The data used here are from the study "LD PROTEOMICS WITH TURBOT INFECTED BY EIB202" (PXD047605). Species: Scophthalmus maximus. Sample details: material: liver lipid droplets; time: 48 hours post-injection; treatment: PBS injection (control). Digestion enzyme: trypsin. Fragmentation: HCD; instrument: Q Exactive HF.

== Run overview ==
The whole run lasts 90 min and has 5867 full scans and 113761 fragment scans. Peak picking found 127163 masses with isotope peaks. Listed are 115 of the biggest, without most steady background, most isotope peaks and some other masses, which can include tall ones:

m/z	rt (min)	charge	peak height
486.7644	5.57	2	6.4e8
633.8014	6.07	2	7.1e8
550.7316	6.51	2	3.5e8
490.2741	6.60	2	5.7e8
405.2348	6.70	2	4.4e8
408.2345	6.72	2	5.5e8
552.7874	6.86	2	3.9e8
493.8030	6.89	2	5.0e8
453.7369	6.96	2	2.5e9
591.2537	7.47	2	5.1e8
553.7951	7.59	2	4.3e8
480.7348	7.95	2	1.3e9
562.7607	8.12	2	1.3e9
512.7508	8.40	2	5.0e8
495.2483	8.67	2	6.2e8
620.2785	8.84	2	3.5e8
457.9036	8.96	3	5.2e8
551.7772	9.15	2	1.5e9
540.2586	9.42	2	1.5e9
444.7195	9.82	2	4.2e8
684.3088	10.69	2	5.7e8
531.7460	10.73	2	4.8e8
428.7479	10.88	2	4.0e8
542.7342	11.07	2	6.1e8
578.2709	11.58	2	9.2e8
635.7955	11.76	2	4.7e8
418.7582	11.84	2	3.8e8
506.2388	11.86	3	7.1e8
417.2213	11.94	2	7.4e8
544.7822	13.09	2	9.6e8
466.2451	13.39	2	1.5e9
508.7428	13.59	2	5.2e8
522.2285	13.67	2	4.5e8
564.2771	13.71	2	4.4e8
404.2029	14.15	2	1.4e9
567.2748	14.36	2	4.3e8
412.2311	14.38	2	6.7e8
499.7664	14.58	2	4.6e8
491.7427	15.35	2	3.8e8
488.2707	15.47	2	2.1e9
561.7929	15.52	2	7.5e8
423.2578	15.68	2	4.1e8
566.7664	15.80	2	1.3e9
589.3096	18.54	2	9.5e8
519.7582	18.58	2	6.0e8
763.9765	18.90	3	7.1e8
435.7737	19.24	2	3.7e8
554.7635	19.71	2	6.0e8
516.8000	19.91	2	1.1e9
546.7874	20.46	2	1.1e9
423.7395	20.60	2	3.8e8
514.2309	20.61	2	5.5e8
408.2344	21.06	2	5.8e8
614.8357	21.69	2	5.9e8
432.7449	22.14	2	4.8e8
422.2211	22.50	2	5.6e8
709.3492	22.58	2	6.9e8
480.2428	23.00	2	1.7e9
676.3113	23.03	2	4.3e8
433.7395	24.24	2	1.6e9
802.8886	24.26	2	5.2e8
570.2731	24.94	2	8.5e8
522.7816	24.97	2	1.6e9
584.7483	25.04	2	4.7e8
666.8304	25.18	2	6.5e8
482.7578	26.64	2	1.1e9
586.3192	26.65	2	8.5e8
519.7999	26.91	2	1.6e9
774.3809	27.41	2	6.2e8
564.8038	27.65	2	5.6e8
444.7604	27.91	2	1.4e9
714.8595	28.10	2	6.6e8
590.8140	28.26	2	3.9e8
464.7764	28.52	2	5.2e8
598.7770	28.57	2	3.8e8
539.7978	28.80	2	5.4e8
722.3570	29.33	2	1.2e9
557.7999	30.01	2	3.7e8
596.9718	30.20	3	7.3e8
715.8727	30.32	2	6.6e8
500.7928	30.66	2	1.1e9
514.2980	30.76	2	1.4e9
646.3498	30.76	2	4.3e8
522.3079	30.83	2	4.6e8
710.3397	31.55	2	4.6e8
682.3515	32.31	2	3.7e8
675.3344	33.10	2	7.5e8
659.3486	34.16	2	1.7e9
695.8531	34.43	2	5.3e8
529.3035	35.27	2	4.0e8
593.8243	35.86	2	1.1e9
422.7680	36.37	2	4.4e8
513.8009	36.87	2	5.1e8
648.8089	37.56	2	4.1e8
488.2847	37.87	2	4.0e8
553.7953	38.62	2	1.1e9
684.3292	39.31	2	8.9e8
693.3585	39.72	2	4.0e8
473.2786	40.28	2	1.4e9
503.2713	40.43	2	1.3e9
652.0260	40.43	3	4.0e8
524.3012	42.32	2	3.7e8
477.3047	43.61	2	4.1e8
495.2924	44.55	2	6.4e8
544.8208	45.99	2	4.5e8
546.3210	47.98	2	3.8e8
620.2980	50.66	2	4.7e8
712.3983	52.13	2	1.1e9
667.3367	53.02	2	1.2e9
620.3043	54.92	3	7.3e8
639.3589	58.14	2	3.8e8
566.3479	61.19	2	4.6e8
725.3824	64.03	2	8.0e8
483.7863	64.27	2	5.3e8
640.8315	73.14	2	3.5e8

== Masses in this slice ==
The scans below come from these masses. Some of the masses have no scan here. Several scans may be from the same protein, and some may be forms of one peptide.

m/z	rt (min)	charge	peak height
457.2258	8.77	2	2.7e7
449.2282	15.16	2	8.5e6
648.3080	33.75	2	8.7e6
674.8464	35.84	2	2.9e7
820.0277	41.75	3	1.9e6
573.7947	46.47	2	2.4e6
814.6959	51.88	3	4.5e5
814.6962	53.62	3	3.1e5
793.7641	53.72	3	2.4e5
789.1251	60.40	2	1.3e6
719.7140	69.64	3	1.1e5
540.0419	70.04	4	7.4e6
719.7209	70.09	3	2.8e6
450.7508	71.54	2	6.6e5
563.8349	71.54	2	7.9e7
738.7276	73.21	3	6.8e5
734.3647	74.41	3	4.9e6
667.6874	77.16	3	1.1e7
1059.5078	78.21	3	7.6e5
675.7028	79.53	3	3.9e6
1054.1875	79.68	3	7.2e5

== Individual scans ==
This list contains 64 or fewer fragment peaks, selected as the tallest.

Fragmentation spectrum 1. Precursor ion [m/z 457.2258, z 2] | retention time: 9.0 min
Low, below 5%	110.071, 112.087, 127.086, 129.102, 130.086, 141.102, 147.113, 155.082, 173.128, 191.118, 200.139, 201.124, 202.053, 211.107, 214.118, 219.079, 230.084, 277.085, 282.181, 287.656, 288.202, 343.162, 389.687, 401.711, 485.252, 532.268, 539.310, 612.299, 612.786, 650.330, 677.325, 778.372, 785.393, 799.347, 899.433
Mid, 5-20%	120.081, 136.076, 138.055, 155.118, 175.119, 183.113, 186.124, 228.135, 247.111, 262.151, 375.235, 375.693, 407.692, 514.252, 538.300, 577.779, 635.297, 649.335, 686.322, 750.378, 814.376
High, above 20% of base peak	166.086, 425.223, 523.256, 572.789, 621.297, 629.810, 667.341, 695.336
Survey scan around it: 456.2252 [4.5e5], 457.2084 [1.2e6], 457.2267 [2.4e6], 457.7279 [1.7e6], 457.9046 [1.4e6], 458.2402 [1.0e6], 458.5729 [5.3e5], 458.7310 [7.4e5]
Ions assigned: 175.119 -> y1, 262.151 -> y2, 375.235 -> y3, 538.300 -> y4, 667.341 -> y5, 814.376 -> y6, 407.692 -> y6^2, 247.111 -> b2, 649.335 -> y5-18, 750.378 -> y6-64, 375.693 -> y6-64^2, 183.113 -> b2-64, 112.087 -> immonium R-17, 136.076 -> immonium Y
Top hit: VM[Oxidation]EYISR, probability 99%

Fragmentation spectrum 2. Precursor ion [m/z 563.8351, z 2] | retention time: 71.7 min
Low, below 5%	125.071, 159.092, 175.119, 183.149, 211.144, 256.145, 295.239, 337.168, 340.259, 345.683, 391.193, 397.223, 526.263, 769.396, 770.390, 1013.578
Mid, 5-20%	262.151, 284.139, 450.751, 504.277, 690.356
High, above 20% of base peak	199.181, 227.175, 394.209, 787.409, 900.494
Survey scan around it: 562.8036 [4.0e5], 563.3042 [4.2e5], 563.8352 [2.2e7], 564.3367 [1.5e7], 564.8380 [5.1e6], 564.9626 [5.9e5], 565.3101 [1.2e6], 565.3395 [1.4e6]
Ions assigned: 175.119 -> y1, 262.151 -> y2, 391.193 -> y3, 504.277 -> y4, 690.356 -> y5, 345.683 -> y5^2, 787.409 -> y6, 394.209 -> y6^2, 900.494 -> y7, 450.751 -> y7^2, 1013.578 -> y8, 227.175 -> b2, 340.259 -> b3, 337.168 -> y5-17^2, 769.396 -> y6-18, 770.390 -> y6-17, 199.181 -> a2, 183.149 -> internal-LP-28, 211.144 -> internal-LP, 256.145 -> internal-PW-28, 284.139 -> internal-PW, 397.223 -> internal-LPW, 526.263 -> internal-PWLE, 159.092 -> immonium W
Top hit: LLLPWLESR, probability 99%

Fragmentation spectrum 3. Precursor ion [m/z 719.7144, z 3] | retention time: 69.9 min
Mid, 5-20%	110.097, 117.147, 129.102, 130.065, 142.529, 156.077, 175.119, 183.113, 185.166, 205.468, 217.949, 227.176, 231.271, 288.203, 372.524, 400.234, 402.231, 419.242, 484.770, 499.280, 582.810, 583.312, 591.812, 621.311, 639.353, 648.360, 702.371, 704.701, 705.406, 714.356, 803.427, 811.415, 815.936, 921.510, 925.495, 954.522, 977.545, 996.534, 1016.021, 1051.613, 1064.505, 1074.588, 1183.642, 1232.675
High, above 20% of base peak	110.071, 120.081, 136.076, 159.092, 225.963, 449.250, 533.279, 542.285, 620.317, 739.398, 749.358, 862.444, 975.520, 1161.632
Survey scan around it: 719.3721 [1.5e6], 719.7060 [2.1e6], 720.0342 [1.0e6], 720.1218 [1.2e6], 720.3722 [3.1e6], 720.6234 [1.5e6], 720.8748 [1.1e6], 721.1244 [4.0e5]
Ions assigned: 175.119 -> y1, 419.242 -> y3, 533.279 -> y4, 620.317 -> y5, 749.358 -> y6, 862.444 -> y7, 975.520 -> y8, 1074.588 -> y9, 1161.632 -> y10, 1232.675 -> y11, 400.234 -> b3, 739.398 -> b6, 925.495 -> b7, 996.534 -> b8, 542.285 -> b9^2, 591.812 -> b10^2, 648.360 -> b11^2, 582.810 -> b10-18^2, 583.312 -> b10-17^2, 639.353 -> b11-18^2, 227.176 -> internal-LL, 120.081 -> immonium F, 159.092 -> immonium W
Top hit: RKDPELWASVLLESNPFR, probability 90%

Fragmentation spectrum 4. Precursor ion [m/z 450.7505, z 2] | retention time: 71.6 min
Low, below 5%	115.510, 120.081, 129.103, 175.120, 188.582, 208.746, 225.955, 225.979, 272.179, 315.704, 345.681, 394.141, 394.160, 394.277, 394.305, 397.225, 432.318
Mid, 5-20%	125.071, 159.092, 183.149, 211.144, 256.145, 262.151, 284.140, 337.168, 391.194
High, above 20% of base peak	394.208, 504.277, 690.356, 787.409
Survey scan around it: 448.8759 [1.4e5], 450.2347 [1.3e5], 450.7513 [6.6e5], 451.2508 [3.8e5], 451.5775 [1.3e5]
Compared with scan 2, the neutral mass is about 226.17 Da lighter. The two peak together, so the shorter may have broken off the longer in the ion source. Recurring here: scan 2's y1, y2, y3, y4, y5, y5^2, y6 and y6^2.
Ions assigned: 175.120 -> y1, 262.151 -> y2, 391.194 -> y3, 504.277 -> y4, 690.356 -> y5, 345.681 -> y5^2, 787.409 -> y6, 394.208 -> y6^2, 211.144 -> b2, 397.225 -> b3, 337.168 -> y5-17^2, 183.149 -> a2, 256.145 -> internal-PW-28, 284.140 -> internal-PW, 159.092 -> immonium W
Top hit: LPWLESR, probability 99%

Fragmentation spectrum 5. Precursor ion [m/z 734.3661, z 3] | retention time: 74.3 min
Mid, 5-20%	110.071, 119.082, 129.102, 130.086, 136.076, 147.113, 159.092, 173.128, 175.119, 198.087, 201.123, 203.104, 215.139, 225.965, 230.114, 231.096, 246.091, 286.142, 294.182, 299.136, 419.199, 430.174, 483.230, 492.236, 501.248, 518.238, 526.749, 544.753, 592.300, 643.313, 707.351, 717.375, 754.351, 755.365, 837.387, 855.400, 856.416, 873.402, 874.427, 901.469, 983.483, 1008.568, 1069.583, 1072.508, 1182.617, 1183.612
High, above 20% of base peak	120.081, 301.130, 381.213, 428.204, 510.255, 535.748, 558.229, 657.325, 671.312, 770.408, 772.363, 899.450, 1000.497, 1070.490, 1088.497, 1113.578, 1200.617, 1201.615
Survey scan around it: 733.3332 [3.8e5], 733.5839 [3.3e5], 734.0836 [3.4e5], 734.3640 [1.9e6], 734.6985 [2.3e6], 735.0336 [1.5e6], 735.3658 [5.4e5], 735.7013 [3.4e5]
Ions assigned: 147.113 -> y1, 294.182 -> y2, 381.213 -> y3, 510.255 -> y4, 657.325 -> y5, 770.408 -> y6, 899.450 -> y7, 1000.497 -> y8, 1113.578 -> y9, 1200.617 -> y10, 301.130 -> b2, 430.174 -> b3, 558.229 -> b4, 671.312 -> b5, 772.363 -> b6, 873.402 -> b7, 1088.497 -> b9, 544.753 -> b9^2, 129.102 -> y1-18, 130.086 -> y1-17, 754.351 -> b6-18, 855.400 -> b7-18, 428.204 -> b7-18^2, 1070.490 -> b9-18, 535.748 -> b9-18^2, 173.128 -> internal-SL-28, 201.123 -> internal-SL, 203.104 -> internal-TT, 215.139 -> internal-LT, 230.114 -> internal-TQ, 231.096 -> internal-TE, 110.071 -> immonium H, 120.081 -> immonium F, 136.076 -> immonium Y, 1201.615 -> y10 M+1
Top hit: YHEQLTTQSLTELFESFK, probability 99%

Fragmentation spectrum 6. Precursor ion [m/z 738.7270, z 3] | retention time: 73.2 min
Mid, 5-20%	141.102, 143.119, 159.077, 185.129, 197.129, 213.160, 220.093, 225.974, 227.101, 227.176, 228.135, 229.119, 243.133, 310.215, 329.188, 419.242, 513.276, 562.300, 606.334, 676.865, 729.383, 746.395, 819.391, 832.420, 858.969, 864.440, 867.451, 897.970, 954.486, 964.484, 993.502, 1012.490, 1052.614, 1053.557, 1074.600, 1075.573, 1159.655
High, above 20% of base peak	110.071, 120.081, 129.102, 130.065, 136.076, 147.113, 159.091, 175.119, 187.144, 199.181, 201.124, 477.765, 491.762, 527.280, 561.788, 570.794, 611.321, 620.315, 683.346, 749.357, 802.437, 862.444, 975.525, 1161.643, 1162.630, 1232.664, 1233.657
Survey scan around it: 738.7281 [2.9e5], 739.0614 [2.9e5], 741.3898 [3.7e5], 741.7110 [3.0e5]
Ions assigned: 175.119 -> y1, 419.242 -> y3, 620.315 -> y5, 749.357 -> y6, 862.444 -> y7, 975.525 -> y8, 1074.600 -> y9, 1161.643 -> y10, 1232.664 -> y11, 683.346 -> b5, 491.762 -> b7^2, 1053.557 -> b8, 527.280 -> b8^2, 570.794 -> b9^2, 676.865 -> b11^2, 964.484 -> b7-18, 561.788 -> b9-18^2, 611.321 -> b10-18^2, 159.077 -> internal-AS, 199.181 -> internal-LL-28, 213.160 -> internal-VL, 227.101 -> internal-PE, 227.176 -> internal-LL, 243.133 -> internal-EL, 120.081 -> immonium F, 159.091 -> immonium W, 1233.657 -> y11 M+1
Top hit: RK[Carbamidomethyl]DPELWASVLLESNPFR, probability 20%; alternatively [Carbamidomethyl]-RKDPELWASVLLESNPFR, probability 15%; alternatively RKDPE[Carbamidomethyl]LWASVLLESNPFR, probability 15%; alternatively RKD[Carbamidomethyl]PELWASVLLESNPFR, probability 10%

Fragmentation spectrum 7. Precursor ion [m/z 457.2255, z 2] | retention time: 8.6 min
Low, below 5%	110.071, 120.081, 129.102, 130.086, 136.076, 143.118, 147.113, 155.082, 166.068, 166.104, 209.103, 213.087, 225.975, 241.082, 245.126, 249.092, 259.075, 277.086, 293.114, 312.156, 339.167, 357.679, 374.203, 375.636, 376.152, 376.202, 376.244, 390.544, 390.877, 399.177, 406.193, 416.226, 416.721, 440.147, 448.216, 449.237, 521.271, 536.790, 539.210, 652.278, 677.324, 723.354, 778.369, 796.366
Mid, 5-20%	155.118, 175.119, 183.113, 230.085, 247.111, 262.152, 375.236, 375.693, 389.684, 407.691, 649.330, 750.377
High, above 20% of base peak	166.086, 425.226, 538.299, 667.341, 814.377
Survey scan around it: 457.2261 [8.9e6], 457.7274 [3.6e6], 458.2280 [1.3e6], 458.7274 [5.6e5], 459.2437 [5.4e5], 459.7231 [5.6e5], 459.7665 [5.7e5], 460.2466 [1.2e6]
Same precursor as scan 1 and at about the same time. Shared peaks include scan 1's b2, y1, y2, y3, y4, y5, y6 and y6^2.
Ions assigned: 175.119 -> y1, 262.152 -> y2, 375.236 -> y3, 538.299 -> y4, 667.341 -> y5, 814.377 -> y6, 407.691 -> y6^2, 247.111 -> b2, 376.152 -> b3, 245.126 -> y2-17, 521.271 -> y4-17, 649.330 -> y5-18, 750.377 -> y6-64, 796.366 -> y6-18, 375.693 -> y6-64^2, 399.177 -> y6-17^2, 183.113 -> b2-64, 312.156 -> b3-64, 425.226 -> parent-64^2, 249.092 -> internal-M[Oxidation]E-28, 259.075 -> internal-M[Oxidation]E-18, 277.086 -> internal-M[Oxidation]E, 293.114 -> internal-EY, 440.147 -> internal-M[Oxidation]EY, 136.076 -> immonium Y
Top hit: VM[Oxidation]EYISR, probability 99%

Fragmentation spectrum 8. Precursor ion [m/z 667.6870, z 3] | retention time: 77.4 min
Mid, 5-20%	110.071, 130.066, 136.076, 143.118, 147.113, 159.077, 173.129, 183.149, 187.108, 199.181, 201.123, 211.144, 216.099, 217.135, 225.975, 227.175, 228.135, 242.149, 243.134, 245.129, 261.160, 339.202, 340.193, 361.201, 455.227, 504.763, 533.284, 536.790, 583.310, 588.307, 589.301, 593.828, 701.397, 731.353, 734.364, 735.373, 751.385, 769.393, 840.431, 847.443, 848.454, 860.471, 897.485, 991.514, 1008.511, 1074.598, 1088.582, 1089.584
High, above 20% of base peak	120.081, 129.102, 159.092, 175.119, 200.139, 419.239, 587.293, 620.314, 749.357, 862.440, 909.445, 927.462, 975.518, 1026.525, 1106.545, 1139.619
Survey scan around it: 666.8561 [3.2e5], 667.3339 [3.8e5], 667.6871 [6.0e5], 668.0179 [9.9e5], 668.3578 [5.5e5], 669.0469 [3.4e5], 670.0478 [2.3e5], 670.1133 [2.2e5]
Relative to scan 3, this peptide measures about 156.08 Da lighter. Recurring here: that scan's y1, y3, y4, y5, y6, y7, y8 and y9. Moved by the same mass: scan 3's b6 to 583.310 (b5 here).
Ions assigned: 175.119 -> y1, 419.239 -> y3, 533.284 -> y4, 620.314 -> y5, 749.357 -> y6, 862.440 -> y7, 975.518 -> y8, 1074.598 -> y9, 583.310 -> b5, 769.393 -> b6, 840.431 -> b7, 927.462 -> b8, 1026.525 -> b9, 1139.619 -> b10, 731.353 -> y6-18, 751.385 -> b6-18, 909.445 -> b8-18, 455.227 -> b8-18^2, 1008.511 -> b9-18, 504.763 -> b9-18^2, 159.077 -> internal-AS, 187.108 -> internal-SV, 199.181 -> internal-LL-28, 217.135 -> internal-PF-28, 227.175 -> internal-LL, 243.134 -> internal-EL, 245.129 -> internal-PF, 120.081 -> immonium F, 159.092 -> immonium W
Top hit: KDPELWASVLLESNPFR, probability 99%

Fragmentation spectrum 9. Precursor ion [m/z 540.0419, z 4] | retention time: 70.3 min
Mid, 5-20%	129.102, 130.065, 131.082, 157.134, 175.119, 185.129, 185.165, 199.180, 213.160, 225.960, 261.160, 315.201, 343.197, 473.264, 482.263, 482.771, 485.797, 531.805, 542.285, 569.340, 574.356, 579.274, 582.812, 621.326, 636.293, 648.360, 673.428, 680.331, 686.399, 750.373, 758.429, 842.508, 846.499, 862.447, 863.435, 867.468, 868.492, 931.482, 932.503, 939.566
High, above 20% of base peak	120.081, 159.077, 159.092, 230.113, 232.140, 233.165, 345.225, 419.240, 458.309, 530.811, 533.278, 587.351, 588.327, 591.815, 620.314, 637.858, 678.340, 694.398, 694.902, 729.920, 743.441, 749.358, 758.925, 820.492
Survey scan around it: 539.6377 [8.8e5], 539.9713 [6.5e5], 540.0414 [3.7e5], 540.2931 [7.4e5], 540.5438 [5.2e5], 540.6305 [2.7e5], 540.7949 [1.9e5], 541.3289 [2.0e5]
The same neutral mass as scan 3, in a different charge state and at about the same time. Recurring here: scan 3's b10^2, b11^2, y1, y3, y4, y5, y6 and y7.
Ions assigned: 175.119 -> y1, 419.240 -> y3, 533.278 -> y4, 620.314 -> y5, 749.358 -> y6, 862.447 -> y7, 542.285 -> b9^2, 591.815 -> b10^2, 648.360 -> b11^2, 582.812 -> b10-18^2, 120.081 -> immonium F, 159.092 -> immonium W
Top hit: RKDPELWASVLLESNPFR, probability 90%

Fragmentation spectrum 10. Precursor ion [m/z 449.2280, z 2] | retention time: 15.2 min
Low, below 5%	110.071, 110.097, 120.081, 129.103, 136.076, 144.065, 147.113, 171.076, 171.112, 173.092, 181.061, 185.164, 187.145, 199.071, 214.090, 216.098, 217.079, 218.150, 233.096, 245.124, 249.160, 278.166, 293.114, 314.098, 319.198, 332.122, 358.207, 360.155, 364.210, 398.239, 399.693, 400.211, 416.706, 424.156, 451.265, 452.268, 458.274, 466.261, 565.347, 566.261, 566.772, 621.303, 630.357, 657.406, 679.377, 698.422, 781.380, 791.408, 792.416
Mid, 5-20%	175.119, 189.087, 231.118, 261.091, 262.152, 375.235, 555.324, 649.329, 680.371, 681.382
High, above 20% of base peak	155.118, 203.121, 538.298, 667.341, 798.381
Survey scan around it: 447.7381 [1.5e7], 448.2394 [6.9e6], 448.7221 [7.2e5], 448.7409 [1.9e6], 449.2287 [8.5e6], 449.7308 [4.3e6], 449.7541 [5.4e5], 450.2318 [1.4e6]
Against scan 7, this peptide measures about 16.00 Da lighter. Shared peaks include scan 7's y1, y2, y3, y4 and y5. Shifted by that mass, divided by the ion's charge: scan 7's b2 to 231.118, b3 to 360.155, y6 to 798.381, y6^2 to 399.693.
Ions assigned: 175.119 -> y1, 262.152 -> y2, 375.235 -> y3, 538.298 -> y4, 667.341 -> y5, 798.381 -> y6, 399.693 -> y6^2, 231.118 -> b2, 360.155 -> b3, 245.124 -> y2-17, 358.207 -> y3-17, 649.329 -> y5-18, 203.121 -> a2, 233.096 -> internal-ME-28, 261.091 -> internal-ME, 293.114 -> internal-EY, 424.156 -> internal-MEY, 136.076 -> immonium Y
Top hit: VMEYISR, probability 99%

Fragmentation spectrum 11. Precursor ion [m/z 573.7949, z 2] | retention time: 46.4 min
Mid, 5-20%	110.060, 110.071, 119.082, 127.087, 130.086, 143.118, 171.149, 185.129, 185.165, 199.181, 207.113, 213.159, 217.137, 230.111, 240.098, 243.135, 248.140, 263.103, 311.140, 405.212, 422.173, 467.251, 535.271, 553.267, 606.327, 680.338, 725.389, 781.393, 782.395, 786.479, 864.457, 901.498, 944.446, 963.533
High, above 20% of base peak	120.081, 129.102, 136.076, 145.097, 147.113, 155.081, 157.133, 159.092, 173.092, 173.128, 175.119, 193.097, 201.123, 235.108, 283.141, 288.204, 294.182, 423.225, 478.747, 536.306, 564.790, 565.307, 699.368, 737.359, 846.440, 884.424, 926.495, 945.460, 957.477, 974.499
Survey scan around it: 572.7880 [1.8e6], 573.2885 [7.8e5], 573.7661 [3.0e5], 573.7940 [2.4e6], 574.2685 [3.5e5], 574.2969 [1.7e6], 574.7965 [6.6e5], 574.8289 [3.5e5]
Ions assigned: 147.113 -> y1, 294.182 -> y2, 423.225 -> y3, 536.306 -> y4, 699.368 -> y5, 846.440 -> y6, 974.499 -> y7, 173.092 -> b2, 129.102 -> y1-18, 130.086 -> y1-17, 405.212 -> y3-18, 957.477 -> y7-17, 478.747 -> y7-18^2, 155.081 -> b2-18, 283.141 -> b3-18, 145.097 -> a2, 564.790 -> parent-18^2, 230.111 -> internal-TQ, 243.135 -> internal-LE, 311.140 -> internal-FY, 553.267 -> internal-FYLE, 120.081 -> immonium F, 136.076 -> immonium Y
Top hit: ATQFYLEFK, probability 99%

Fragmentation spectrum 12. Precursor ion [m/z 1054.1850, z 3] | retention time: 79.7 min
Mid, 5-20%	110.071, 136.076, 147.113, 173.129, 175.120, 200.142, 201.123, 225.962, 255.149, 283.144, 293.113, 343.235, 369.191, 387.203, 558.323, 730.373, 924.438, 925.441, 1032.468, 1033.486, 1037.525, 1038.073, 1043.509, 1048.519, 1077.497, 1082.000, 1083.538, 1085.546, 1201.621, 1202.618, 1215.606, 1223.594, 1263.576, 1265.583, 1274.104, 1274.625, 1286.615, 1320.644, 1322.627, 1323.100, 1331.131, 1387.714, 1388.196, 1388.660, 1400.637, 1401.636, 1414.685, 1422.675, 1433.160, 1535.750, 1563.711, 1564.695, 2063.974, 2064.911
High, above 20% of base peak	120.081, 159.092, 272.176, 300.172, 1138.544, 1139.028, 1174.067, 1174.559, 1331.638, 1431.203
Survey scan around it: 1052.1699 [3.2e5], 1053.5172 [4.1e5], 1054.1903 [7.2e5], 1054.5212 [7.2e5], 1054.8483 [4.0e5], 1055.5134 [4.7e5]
Ions assigned: 147.113 -> y1, 343.235 -> y3, 558.323 -> y5, 730.373 -> y7, 1077.497 -> y10, 1263.576 -> y11, 1400.637 -> y12, 1563.711 -> y13, 924.438 -> y16^2, 1032.468 -> y18^2, 1082.000 -> y19^2, 1138.544 -> y20^2, 1174.067 -> y21^2, 1223.594 -> y22^2, 1274.104 -> y23^2, 1331.131 -> y24^2, 1431.203 -> y26^2, 300.172 -> b2, 387.203 -> b3, 1265.583 -> y23-17^2, 1322.627 -> y24-17^2, 1422.675 -> y26-17^2, 369.191 -> b3-18, 272.176 -> a2, 1048.519 -> parent-17^3, 173.129 -> internal-IS-28, 201.123 -> internal-IS, 110.071 -> immonium H, 136.076 -> immonium Y, 159.092 -> immonium W, 1174.559 -> y21^2 M+1, 1331.638 -> y24^2 M+1, 1401.636 -> y12 M+1
Top hit: WISLNTVALVTDNAVYHWSMEGDSQPVK, probability 99%

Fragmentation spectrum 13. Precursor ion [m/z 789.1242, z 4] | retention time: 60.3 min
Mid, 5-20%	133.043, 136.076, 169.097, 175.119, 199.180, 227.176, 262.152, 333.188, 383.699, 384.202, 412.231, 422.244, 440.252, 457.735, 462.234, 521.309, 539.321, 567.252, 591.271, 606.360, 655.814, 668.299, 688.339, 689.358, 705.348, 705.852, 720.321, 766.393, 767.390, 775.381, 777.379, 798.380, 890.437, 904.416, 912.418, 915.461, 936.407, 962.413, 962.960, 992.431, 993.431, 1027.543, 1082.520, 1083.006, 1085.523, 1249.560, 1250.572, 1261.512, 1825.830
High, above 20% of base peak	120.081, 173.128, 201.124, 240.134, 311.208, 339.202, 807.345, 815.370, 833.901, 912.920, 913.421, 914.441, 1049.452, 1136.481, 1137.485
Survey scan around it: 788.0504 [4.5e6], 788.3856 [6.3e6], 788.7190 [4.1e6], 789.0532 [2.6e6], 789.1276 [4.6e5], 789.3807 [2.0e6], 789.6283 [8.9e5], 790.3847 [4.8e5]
Ions assigned: 175.119 -> y1, 567.252 -> y4, 668.299 -> y5, 815.370 -> y6, 962.413 -> y7, 1261.512 -> y10, 227.176 -> b2, 1085.523 -> b9, 655.814 -> b11^2, 705.348 -> b12^2, 798.380 -> b14^2, 833.901 -> b15^2, 890.437 -> b16^2, 913.421 -> y16-18^2, 199.180 -> a2, 120.081 -> immonium F, 136.076 -> immonium Y, 705.852 -> b12^2 M+1
Top hit: LLEM[Dioxidation]NLMHAPQVADAILGNQM[Oxidation]FTNYDR, probability 45%; alternatively LLEMNLM[Dioxidation]HAPQVADAILGNQM[Oxidation]FTNYDR, probability 40%

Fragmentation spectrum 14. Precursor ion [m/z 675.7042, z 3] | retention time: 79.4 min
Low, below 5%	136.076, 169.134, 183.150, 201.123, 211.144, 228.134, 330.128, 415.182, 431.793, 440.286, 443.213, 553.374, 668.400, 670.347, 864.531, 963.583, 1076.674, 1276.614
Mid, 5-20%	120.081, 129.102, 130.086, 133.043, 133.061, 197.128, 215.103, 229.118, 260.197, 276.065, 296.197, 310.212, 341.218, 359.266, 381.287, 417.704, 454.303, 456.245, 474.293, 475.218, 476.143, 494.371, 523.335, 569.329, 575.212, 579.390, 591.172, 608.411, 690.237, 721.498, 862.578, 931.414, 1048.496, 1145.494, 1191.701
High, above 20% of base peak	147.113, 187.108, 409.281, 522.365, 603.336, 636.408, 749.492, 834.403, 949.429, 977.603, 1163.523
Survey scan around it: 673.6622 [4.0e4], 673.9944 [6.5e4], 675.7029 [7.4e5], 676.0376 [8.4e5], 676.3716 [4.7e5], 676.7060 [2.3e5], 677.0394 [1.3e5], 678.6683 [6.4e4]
Ions assigned: 147.113 -> y1, 260.197 -> y2, 359.266 -> y3, 474.293 -> y4, 603.336 -> y5, 834.403 -> y7, 417.704 -> y7^2, 949.429 -> y8, 475.218 -> y8^2, 1048.496 -> y9, 1163.523 -> y10, 1276.614 -> y11, 211.144 -> b2, 310.212 -> b3, 409.281 -> b4, 522.365 -> b5, 579.390 -> b6, 636.408 -> b7, 749.492 -> b8, 862.578 -> b9, 977.603 -> b10, 1076.674 -> b11, 1191.701 -> b12, 129.102 -> y1-18, 130.086 -> y1-17, 931.414 -> y8-18, 183.150 -> a2, 381.287 -> a4, 494.371 -> a5, 608.411 -> a7, 721.498 -> a8, 169.134 -> internal-PV-28, 187.108 -> internal-DV-28, 197.128 -> internal-PV, 201.123 -> internal-LD-28, 215.103 -> internal-DV, 228.134 -> internal-IGG, 229.118 -> internal-LD, 276.065 -> internal-DC[Carbamidomethyl], 296.197 -> internal-PVV, 330.128 -> internal-DVD, 341.218 -> internal-IGGL, 415.182 -> internal-AEDV, 443.213 -> internal-LDVD, 476.143 -> internal-DC[Carbamidomethyl]AE, 133.043 -> immonium C(cam)
Top hit: LPVVIGGLLDVDC[Carbamidomethyl]AEDVIK, probability 98%

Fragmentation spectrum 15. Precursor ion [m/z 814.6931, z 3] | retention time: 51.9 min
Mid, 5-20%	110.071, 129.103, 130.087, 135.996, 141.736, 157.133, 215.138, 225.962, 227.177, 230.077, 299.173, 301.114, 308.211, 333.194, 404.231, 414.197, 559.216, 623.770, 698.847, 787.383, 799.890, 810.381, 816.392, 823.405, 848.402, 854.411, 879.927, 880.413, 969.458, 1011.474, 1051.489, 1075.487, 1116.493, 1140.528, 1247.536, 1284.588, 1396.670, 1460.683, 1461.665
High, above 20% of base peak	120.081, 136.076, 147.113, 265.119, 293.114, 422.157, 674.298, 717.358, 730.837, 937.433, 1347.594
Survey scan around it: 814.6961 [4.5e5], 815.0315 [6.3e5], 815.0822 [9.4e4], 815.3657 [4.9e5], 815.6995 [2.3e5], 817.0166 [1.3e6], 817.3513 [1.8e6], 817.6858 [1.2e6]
Ions assigned: 147.113 -> y1, 333.194 -> y2, 404.231 -> y3, 717.358 -> y6, 854.411 -> y7, 623.770 -> y10^2, 1347.594 -> y11, 674.298 -> y11^2, 1460.683 -> y12, 730.837 -> y12^2, 787.383 -> y13^2, 879.927 -> y15^2, 937.433 -> y16^2, 1075.487 -> y18^2, 293.114 -> b2, 422.157 -> b3, 129.103 -> y1-18, 130.087 -> y1-17, 1396.670 -> y12-64, 265.119 -> a2, 215.138 -> internal-IT, 227.177 -> internal-II, 230.077 -> internal-DN, 299.173 -> internal-NAI, 301.114 -> internal-DNA, 414.197 -> internal-DNAI, 110.071 -> immonium H, 120.081 -> immonium F, 136.076 -> immonium Y
Top hit: YEEFDNAIITMM[Oxidation]NHPTDAWK, probability 60%; alternatively YEEFDNAIITM[Oxidation]MNHPTDAWK, probability 35%

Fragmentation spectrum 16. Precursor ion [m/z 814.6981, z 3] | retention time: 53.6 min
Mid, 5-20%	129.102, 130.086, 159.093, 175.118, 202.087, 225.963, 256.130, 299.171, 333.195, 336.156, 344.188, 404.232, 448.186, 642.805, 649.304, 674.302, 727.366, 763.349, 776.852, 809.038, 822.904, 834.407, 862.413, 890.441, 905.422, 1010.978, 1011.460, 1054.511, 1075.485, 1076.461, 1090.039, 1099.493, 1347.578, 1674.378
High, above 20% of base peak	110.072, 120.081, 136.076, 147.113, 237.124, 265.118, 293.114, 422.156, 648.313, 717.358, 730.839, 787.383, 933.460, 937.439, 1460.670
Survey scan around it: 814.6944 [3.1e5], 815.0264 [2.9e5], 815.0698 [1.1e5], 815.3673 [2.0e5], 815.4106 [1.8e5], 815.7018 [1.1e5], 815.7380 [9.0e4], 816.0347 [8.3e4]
Ions assigned: 147.113 -> y1, 333.195 -> y2, 404.232 -> y3, 717.358 -> y6, 1099.493 -> y9, 1347.578 -> y11, 674.302 -> y11^2, 1460.670 -> y12, 730.839 -> y12^2, 787.383 -> y13^2, 822.904 -> y14^2, 937.439 -> y16^2, 1010.978 -> y17^2, 1075.485 -> y18^2, 293.114 -> b2, 422.156 -> b3, 129.102 -> y1-18, 130.086 -> y1-17, 265.118 -> a2, 299.171 -> internal-NAI, 448.186 -> internal-FDNA, 110.072 -> immonium H, 120.081 -> immonium F, 136.076 -> immonium Y, 159.093 -> immonium W
Top hit: YEEFDNAIITM[Oxidation]MNHPTDAWK, probability 85%; alternatively YEEFDNAIITMM[Oxidation]NHPTDAWK, probability 15%

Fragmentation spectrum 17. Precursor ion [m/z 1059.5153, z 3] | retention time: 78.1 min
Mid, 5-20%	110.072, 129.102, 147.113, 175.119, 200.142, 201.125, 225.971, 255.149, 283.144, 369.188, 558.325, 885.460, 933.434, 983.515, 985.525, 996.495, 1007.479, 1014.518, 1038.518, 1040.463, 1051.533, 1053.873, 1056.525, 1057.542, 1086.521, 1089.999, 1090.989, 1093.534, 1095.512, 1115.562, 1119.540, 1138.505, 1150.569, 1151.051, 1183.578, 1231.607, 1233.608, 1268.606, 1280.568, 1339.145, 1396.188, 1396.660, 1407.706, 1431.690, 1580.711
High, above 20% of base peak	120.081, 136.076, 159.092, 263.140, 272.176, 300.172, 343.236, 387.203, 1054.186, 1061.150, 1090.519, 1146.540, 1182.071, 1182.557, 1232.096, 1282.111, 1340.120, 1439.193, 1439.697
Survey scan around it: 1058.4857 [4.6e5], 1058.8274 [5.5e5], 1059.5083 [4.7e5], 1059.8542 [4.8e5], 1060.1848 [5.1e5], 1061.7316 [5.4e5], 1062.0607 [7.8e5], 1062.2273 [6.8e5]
Relative to scan 12, this peptide measures about 15.99 Da heavier. Recurring here: that scan's b2, b3, y1, y3 and y5. Shifted by that mass, divided by the ion's charge: scan 12's y18^2 to 1040.463, y19^2 to 1089.999, y20^2 to 1146.540, y21^2 to 1182.071, y22^2 to 1231.607.
Ions assigned: 147.113 -> y1, 343.236 -> y3, 558.325 -> y5, 1040.463 -> y18^2, 1089.999 -> y19^2, 1146.540 -> y20^2, 1182.071 -> y21^2, 1231.607 -> y22^2, 1282.111 -> y23^2, 1339.145 -> y24^2, 1439.193 -> y26^2, 300.172 -> b2, 387.203 -> b3, 129.102 -> y1-18, 369.188 -> b3-18, 1150.569 -> b20-18^2, 1151.051 -> b20-17^2, 272.176 -> a2, 110.072 -> immonium H, 136.076 -> immonium Y, 159.092 -> immonium W, 1439.697 -> y26^2 M+1
Top hit: WISLNTVALVTDNAVYHWSM[Oxidation]EGDSQPVK, probability 90%

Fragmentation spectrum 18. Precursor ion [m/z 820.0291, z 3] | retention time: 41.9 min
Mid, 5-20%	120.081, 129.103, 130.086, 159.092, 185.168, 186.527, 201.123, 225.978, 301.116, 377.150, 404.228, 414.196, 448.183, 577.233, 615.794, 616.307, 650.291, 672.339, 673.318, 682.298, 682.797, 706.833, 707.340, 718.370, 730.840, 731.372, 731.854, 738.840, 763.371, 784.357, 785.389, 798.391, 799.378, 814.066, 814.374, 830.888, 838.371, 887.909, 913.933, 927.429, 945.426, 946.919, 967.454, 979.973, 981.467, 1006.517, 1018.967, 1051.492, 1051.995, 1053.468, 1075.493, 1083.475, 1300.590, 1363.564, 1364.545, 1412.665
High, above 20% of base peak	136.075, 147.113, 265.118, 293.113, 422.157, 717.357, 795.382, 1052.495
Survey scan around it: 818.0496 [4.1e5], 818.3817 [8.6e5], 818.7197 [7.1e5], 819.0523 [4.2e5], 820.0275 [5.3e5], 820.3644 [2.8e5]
Relative to scan 16, this peptide measures about 15.99 Da heavier. Recurring here: that scan's b2, b3, y1, y3 and y6. Moved by the same mass, divided by the ion's charge: that scan's y11 to 1363.564, y11^2 to 682.298, y12^2 to 738.840, y13^2 to 795.382, y14^2 to 830.888.
Ions assigned: 147.113 -> y1, 404.228 -> y3, 717.357 -> y6, 1363.564 -> y11, 682.298 -> y11^2, 738.840 -> y12^2, 795.382 -> y13^2, 830.888 -> y14^2, 887.909 -> y15^2, 945.426 -> y16^2, 1018.967 -> y17^2, 1083.475 -> y18^2, 293.113 -> b2, 422.157 -> b3, 129.103 -> y1-18, 130.086 -> y1-17, 1051.492 -> y9-64, 650.291 -> y11-64^2, 1412.665 -> y12-64, 706.833 -> y12-64^2, 265.118 -> a2, 301.116 -> internal-DNA, 414.196 -> internal-DNAI, 448.183 -> internal-FDNA, 120.081 -> immonium F, 136.075 -> immonium Y, 159.092 -> immonium W, 682.797 -> y11^2 M+1, 707.340 -> y12-64^2 M+1
Top hit: YEEFDNAIITM[Oxidation]M[Oxidation]NHPTDAWK, probability 99%

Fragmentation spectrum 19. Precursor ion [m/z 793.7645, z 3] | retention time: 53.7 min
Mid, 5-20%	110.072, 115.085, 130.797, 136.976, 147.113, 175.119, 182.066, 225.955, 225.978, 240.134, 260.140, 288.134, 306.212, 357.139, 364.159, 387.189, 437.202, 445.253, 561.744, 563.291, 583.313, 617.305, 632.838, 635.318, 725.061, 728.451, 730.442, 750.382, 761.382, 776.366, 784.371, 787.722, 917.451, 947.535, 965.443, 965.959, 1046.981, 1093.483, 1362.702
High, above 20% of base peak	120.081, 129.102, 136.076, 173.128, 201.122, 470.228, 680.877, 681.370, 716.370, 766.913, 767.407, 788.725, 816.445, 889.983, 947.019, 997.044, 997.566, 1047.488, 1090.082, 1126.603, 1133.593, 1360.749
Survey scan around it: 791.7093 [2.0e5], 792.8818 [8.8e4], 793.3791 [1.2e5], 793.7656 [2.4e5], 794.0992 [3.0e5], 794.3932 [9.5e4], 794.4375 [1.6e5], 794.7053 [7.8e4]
Ions assigned: 175.119 -> y1, 445.253 -> y4, 728.451 -> y7, 997.566 -> y10, 1126.603 -> y11, 1360.749 -> y13, 680.877 -> y13^2, 766.913 -> y15^2, 816.445 -> y16^2, 889.983 -> y17^2, 997.044 -> y19^2, 1090.082 -> y21^2, 1133.593 -> y22^2, 201.122 -> b2, 387.189 -> b4, 240.134 -> b3-18, 470.228 -> b5-18, 583.313 -> b6-18, 173.128 -> a2, 364.159 -> internal-PHE, 110.072 -> immonium H, 120.081 -> immonium F, 767.407 -> y15^2 M+1
Top hit: ISGETIFVTAPHEPTAGIIGVNR, probability 99%

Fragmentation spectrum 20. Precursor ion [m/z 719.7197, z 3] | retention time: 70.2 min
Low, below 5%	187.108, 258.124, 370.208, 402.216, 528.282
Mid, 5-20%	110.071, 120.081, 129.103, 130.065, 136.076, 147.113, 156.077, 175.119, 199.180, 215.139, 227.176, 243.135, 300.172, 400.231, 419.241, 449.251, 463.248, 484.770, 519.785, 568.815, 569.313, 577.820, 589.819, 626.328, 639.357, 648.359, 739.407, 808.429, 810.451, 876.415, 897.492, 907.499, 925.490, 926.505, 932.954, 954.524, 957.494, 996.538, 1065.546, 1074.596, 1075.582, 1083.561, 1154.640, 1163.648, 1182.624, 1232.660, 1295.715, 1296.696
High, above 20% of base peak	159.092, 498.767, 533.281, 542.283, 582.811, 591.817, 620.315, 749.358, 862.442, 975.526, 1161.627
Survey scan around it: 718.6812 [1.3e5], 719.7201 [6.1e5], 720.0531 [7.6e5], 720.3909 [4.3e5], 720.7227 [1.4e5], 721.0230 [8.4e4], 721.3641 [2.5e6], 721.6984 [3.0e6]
The same neutral mass as scan 9, at another charge and at about the same time. Recurring here: that scan's b10^2, b11^2, y1, y3, y4, y5, y6 and y7.
Ions assigned: 175.119 -> y1, 419.241 -> y3, 533.281 -> y4, 620.315 -> y5, 749.358 -> y6, 862.442 -> y7, 975.526 -> y8, 1074.596 -> y9, 1161.627 -> y10, 1232.660 -> y11, 400.231 -> b3, 626.328 -> b5, 739.407 -> b6, 370.208 -> b6^2, 925.490 -> b7, 463.248 -> b7^2, 498.767 -> b8^2, 1083.561 -> b9, 542.283 -> b9^2, 1182.624 -> b10, 591.817 -> b10^2, 1295.715 -> b11, 648.359 -> b11^2, 402.216 -> y3-17, 1065.546 -> b9-18, 582.811 -> b10-18^2, 639.357 -> b11-18^2, 897.492 -> a7, 1154.640 -> a10, 187.108 -> internal-SV, 199.180 -> internal-LL-28, 215.139 -> internal-EL-28, 227.176 -> internal-LL, 243.135 -> internal-EL, 258.124 -> internal-WA, 300.172 -> internal-LW, 120.081 -> immonium F, 159.092 -> immonium W
Top hit: RKDPELWASVLLESNPFR, probability 99%

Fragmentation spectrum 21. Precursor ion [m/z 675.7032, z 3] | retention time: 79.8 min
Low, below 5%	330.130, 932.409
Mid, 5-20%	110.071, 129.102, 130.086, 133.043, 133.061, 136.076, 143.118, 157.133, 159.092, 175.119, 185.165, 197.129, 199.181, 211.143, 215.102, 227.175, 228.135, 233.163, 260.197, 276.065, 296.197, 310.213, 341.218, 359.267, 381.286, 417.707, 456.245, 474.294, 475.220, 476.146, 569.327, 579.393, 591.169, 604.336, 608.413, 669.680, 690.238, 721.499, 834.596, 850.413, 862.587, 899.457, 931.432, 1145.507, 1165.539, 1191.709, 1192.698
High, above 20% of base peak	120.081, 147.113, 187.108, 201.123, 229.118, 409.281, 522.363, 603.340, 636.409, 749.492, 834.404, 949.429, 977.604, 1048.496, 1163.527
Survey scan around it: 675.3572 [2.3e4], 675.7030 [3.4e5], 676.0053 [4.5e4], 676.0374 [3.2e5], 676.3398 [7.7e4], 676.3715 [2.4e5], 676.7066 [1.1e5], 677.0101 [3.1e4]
Same precursor as scan 14 and at about the same time. Recurring here: scan 14's y4, y5, y7, y7^2, y8, y8^2, y9 and y10.
Ions assigned: 147.113 -> y1, 260.197 -> y2, 359.267 -> y3, 474.294 -> y4, 603.340 -> y5, 834.404 -> y7, 417.707 -> y7^2, 949.429 -> y8, 475.220 -> y8^2, 1048.496 -> y9, 1163.527 -> y10, 211.143 -> b2, 310.213 -> b3, 409.281 -> b4, 522.363 -> b5, 579.393 -> b6, 636.409 -> b7, 749.492 -> b8, 862.587 -> b9, 977.604 -> b10, 1191.709 -> b12, 129.102 -> y1-18, 130.086 -> y1-17, 931.432 -> y8-18, 932.409 -> y8-17, 1145.507 -> y10-18, 899.457 -> y17-17^2, 381.286 -> a4, 608.413 -> a7, 721.499 -> a8, 187.108 -> internal-DV-28, 197.129 -> internal-PV, 199.181 -> internal-LL-28, 201.123 -> internal-LD-28, 215.102 -> internal-DV, 227.175 -> internal-LL, 228.135 -> internal-IGG, 229.118 -> internal-LD, 276.065 -> internal-DC[Carbamidomethyl], 296.197 -> internal-PVV, 330.130 -> internal-DVD, 341.218 -> internal-IGGL, 476.146 -> internal-DC[Carbamidomethyl]AE, 133.043 -> immonium C(cam)
Top hit: LPVVIGGLLDVDC[Carbamidomethyl]AEDVIK, probability 98%

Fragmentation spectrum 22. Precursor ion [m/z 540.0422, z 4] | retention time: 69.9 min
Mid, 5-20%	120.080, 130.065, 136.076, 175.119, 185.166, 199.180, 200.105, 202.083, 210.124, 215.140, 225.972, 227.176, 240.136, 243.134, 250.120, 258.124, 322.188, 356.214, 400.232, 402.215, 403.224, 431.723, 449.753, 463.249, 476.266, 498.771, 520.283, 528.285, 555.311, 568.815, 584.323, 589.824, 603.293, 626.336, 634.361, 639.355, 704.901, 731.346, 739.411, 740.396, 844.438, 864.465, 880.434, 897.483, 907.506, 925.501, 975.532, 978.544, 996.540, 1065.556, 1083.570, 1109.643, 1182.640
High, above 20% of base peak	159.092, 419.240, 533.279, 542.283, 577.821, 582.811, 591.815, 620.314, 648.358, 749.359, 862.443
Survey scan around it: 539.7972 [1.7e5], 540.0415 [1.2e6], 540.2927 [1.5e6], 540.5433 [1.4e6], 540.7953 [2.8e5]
The same precursor as scan 9 and at about the same time. The peaks in common include that scan's b10^2, b11^2, y1, y3, y4, y5, y6 and y7.
Ions assigned: 175.119 -> y1, 322.188 -> y2, 419.240 -> y3, 210.124 -> y3^2, 533.279 -> y4, 620.314 -> y5, 749.359 -> y6, 862.443 -> y7, 431.723 -> y7^2, 975.532 -> y8, 400.232 -> b3, 626.336 -> b5, 739.411 -> b6, 925.501 -> b7, 463.249 -> b7^2, 996.540 -> b8, 498.771 -> b8^2, 1083.570 -> b9, 542.283 -> b9^2, 1182.640 -> b10, 591.815 -> b10^2, 648.358 -> b11^2, 704.901 -> b12^2, 402.215 -> y3-17, 603.293 -> y5-17, 731.346 -> y6-18, 844.438 -> y7-18, 240.136 -> b4-18^2, 1065.556 -> b9-18, 582.811 -> b10-18^2, 639.355 -> b11-18^2, 199.180 -> internal-LL-28, 202.083 -> internal-SN, 215.140 -> internal-EL-28, 227.176 -> internal-LL, 243.134 -> internal-EL, 258.124 -> internal-WA, 120.080 -> immonium F, 159.092 -> immonium W
Top hit: RKDPELWASVLLESNPFR, probability 99%

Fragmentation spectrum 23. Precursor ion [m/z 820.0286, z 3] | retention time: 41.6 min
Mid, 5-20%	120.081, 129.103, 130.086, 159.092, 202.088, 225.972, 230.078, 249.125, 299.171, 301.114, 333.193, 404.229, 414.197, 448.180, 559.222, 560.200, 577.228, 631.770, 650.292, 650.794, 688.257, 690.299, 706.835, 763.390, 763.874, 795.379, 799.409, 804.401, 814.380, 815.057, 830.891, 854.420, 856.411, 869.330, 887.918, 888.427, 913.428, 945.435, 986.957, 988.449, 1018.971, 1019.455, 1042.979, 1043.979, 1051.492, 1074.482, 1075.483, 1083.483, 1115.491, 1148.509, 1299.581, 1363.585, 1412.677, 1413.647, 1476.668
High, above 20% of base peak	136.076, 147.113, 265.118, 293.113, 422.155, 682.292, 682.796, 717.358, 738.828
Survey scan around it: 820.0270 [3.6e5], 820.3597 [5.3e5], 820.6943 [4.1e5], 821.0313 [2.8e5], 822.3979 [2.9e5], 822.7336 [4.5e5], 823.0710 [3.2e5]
Same precursor as scan 18 and at about the same time. The peaks in common include scan 18's y11^2, y12^2, y13^2, y14^2, y15^2, y16^2, y17^2 and y18^2.
Ions assigned: 147.113 -> y1, 333.193 -> y2, 404.229 -> y3, 717.358 -> y6, 854.420 -> y7, 1115.491 -> y9, 631.770 -> y10^2, 1363.585 -> y11, 682.292 -> y11^2, 1476.668 -> y12, 738.828 -> y12^2, 795.379 -> y13^2, 830.891 -> y14^2, 887.918 -> y15^2, 945.435 -> y16^2, 1018.971 -> y17^2, 1083.483 -> y18^2, 293.113 -> b2, 422.155 -> b3, 869.330 -> b7, 129.103 -> y1-18, 130.086 -> y1-17, 1051.492 -> y9-64, 1299.581 -> y11-64, 650.292 -> y11-64^2, 706.835 -> y12-64^2, 913.428 -> y16-64^2, 1074.482 -> y18-18^2, 265.118 -> a2, 230.078 -> internal-DN, 299.171 -> internal-NAI, 301.114 -> internal-DNA, 414.197 -> internal-DNAI, 448.180 -> internal-FDNA, 120.081 -> immonium F, 136.076 -> immonium Y, 159.092 -> immonium W, 650.794 -> y11-64^2 M+1, 682.796 -> y11^2 M+1, 888.427 -> y15^2 M+1
Top hit: YEEFDNAIITM[Oxidation]M[Oxidation]NHPTDAWK, probability 99%

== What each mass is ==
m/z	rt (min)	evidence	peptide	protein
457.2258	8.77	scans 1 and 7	VM[Oxidation]EYISR	Clathrin heavy chain (A0A2U9B938)
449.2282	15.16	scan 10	VMEYISR	Clathrin heavy chain (A0A2U9B938)
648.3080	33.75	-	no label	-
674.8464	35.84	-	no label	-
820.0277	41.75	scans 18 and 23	YEEFDNAIITM[Oxidation]M[Oxidation]NHPTDAWK	Clathrin heavy chain (A0A2U9B938)
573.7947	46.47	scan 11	ATQFYLEFK	Clathrin heavy chain (A0A2U9B938)
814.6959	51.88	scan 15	YEEFDNAIITMM[Oxidation]NHPTDAWK (site uncertain)	Clathrin heavy chain (A0A2U9B938)
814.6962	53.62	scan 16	YEEFDNAIITM[Oxidation]MNHPTDAWK (site uncertain)	Clathrin heavy chain (A0A2U9B938)
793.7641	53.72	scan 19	ISGETIFVTAPHEPTAGIIGVNR	a variant or close relative of Clathrin heavy chain (A0A2U9B938)
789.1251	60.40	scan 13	LLEM[Dioxidation]NLMHAPQVADAILGNQM[Oxidation]FTNYDR (site uncertain)	Clathrin heavy chain (A0A2U9B938)
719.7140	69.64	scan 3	RKDPELWASVLLESNPFR	Clathrin heavy chain (A0A2U9B938)
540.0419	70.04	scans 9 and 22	RKDPELWASVLLESNPFR	Clathrin heavy chain (A0A2U9B938)
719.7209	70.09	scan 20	RKDPELWASVLLESNPFR	Clathrin heavy chain (A0A2U9B938)
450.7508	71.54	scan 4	LPWLESR	Clathrin heavy chain (A0A2U9B938)
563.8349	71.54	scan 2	LLLPWLESR	Clathrin heavy chain (A0A2U9B938)
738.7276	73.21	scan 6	RK[Carbamidomethyl]DPELWASVLLESNPFR (only a guess)	Clathrin heavy chain (A0A2U9B938), if the peptide is right
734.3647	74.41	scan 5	YHEQLTTQSLTELFESFK	Clathrin heavy chain (A0A2U9B938)
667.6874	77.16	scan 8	KDPELWASVLLESNPFR	Clathrin heavy chain (A0A2U9B938)
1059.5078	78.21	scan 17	WISLNTVALVTDNAVYHWSM[Oxidation]EGDSQPVK	Clathrin heavy chain (A0A2U9B938)
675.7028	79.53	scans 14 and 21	LPVVIGGLLDVDC[Carbamidomethyl]AEDVIK	Clathrin heavy chain (A0A2U9B938)
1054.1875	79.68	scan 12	WISLNTVALVTDNAVYHWSMEGDSQPVK	Clathrin heavy chain (A0A2U9B938)

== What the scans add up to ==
- Scans 1, 2, 3, 4, 5, 7, 8, 9, 10, 11, 12, 13, 14, 15, 16, 17, 18, 19, 20, 21, 22 and 23: 12 peptides of Clathrin heavy chain (F2P81_008543, A0A2U9B938) or of its close relatives. Scan 6 may belong here too.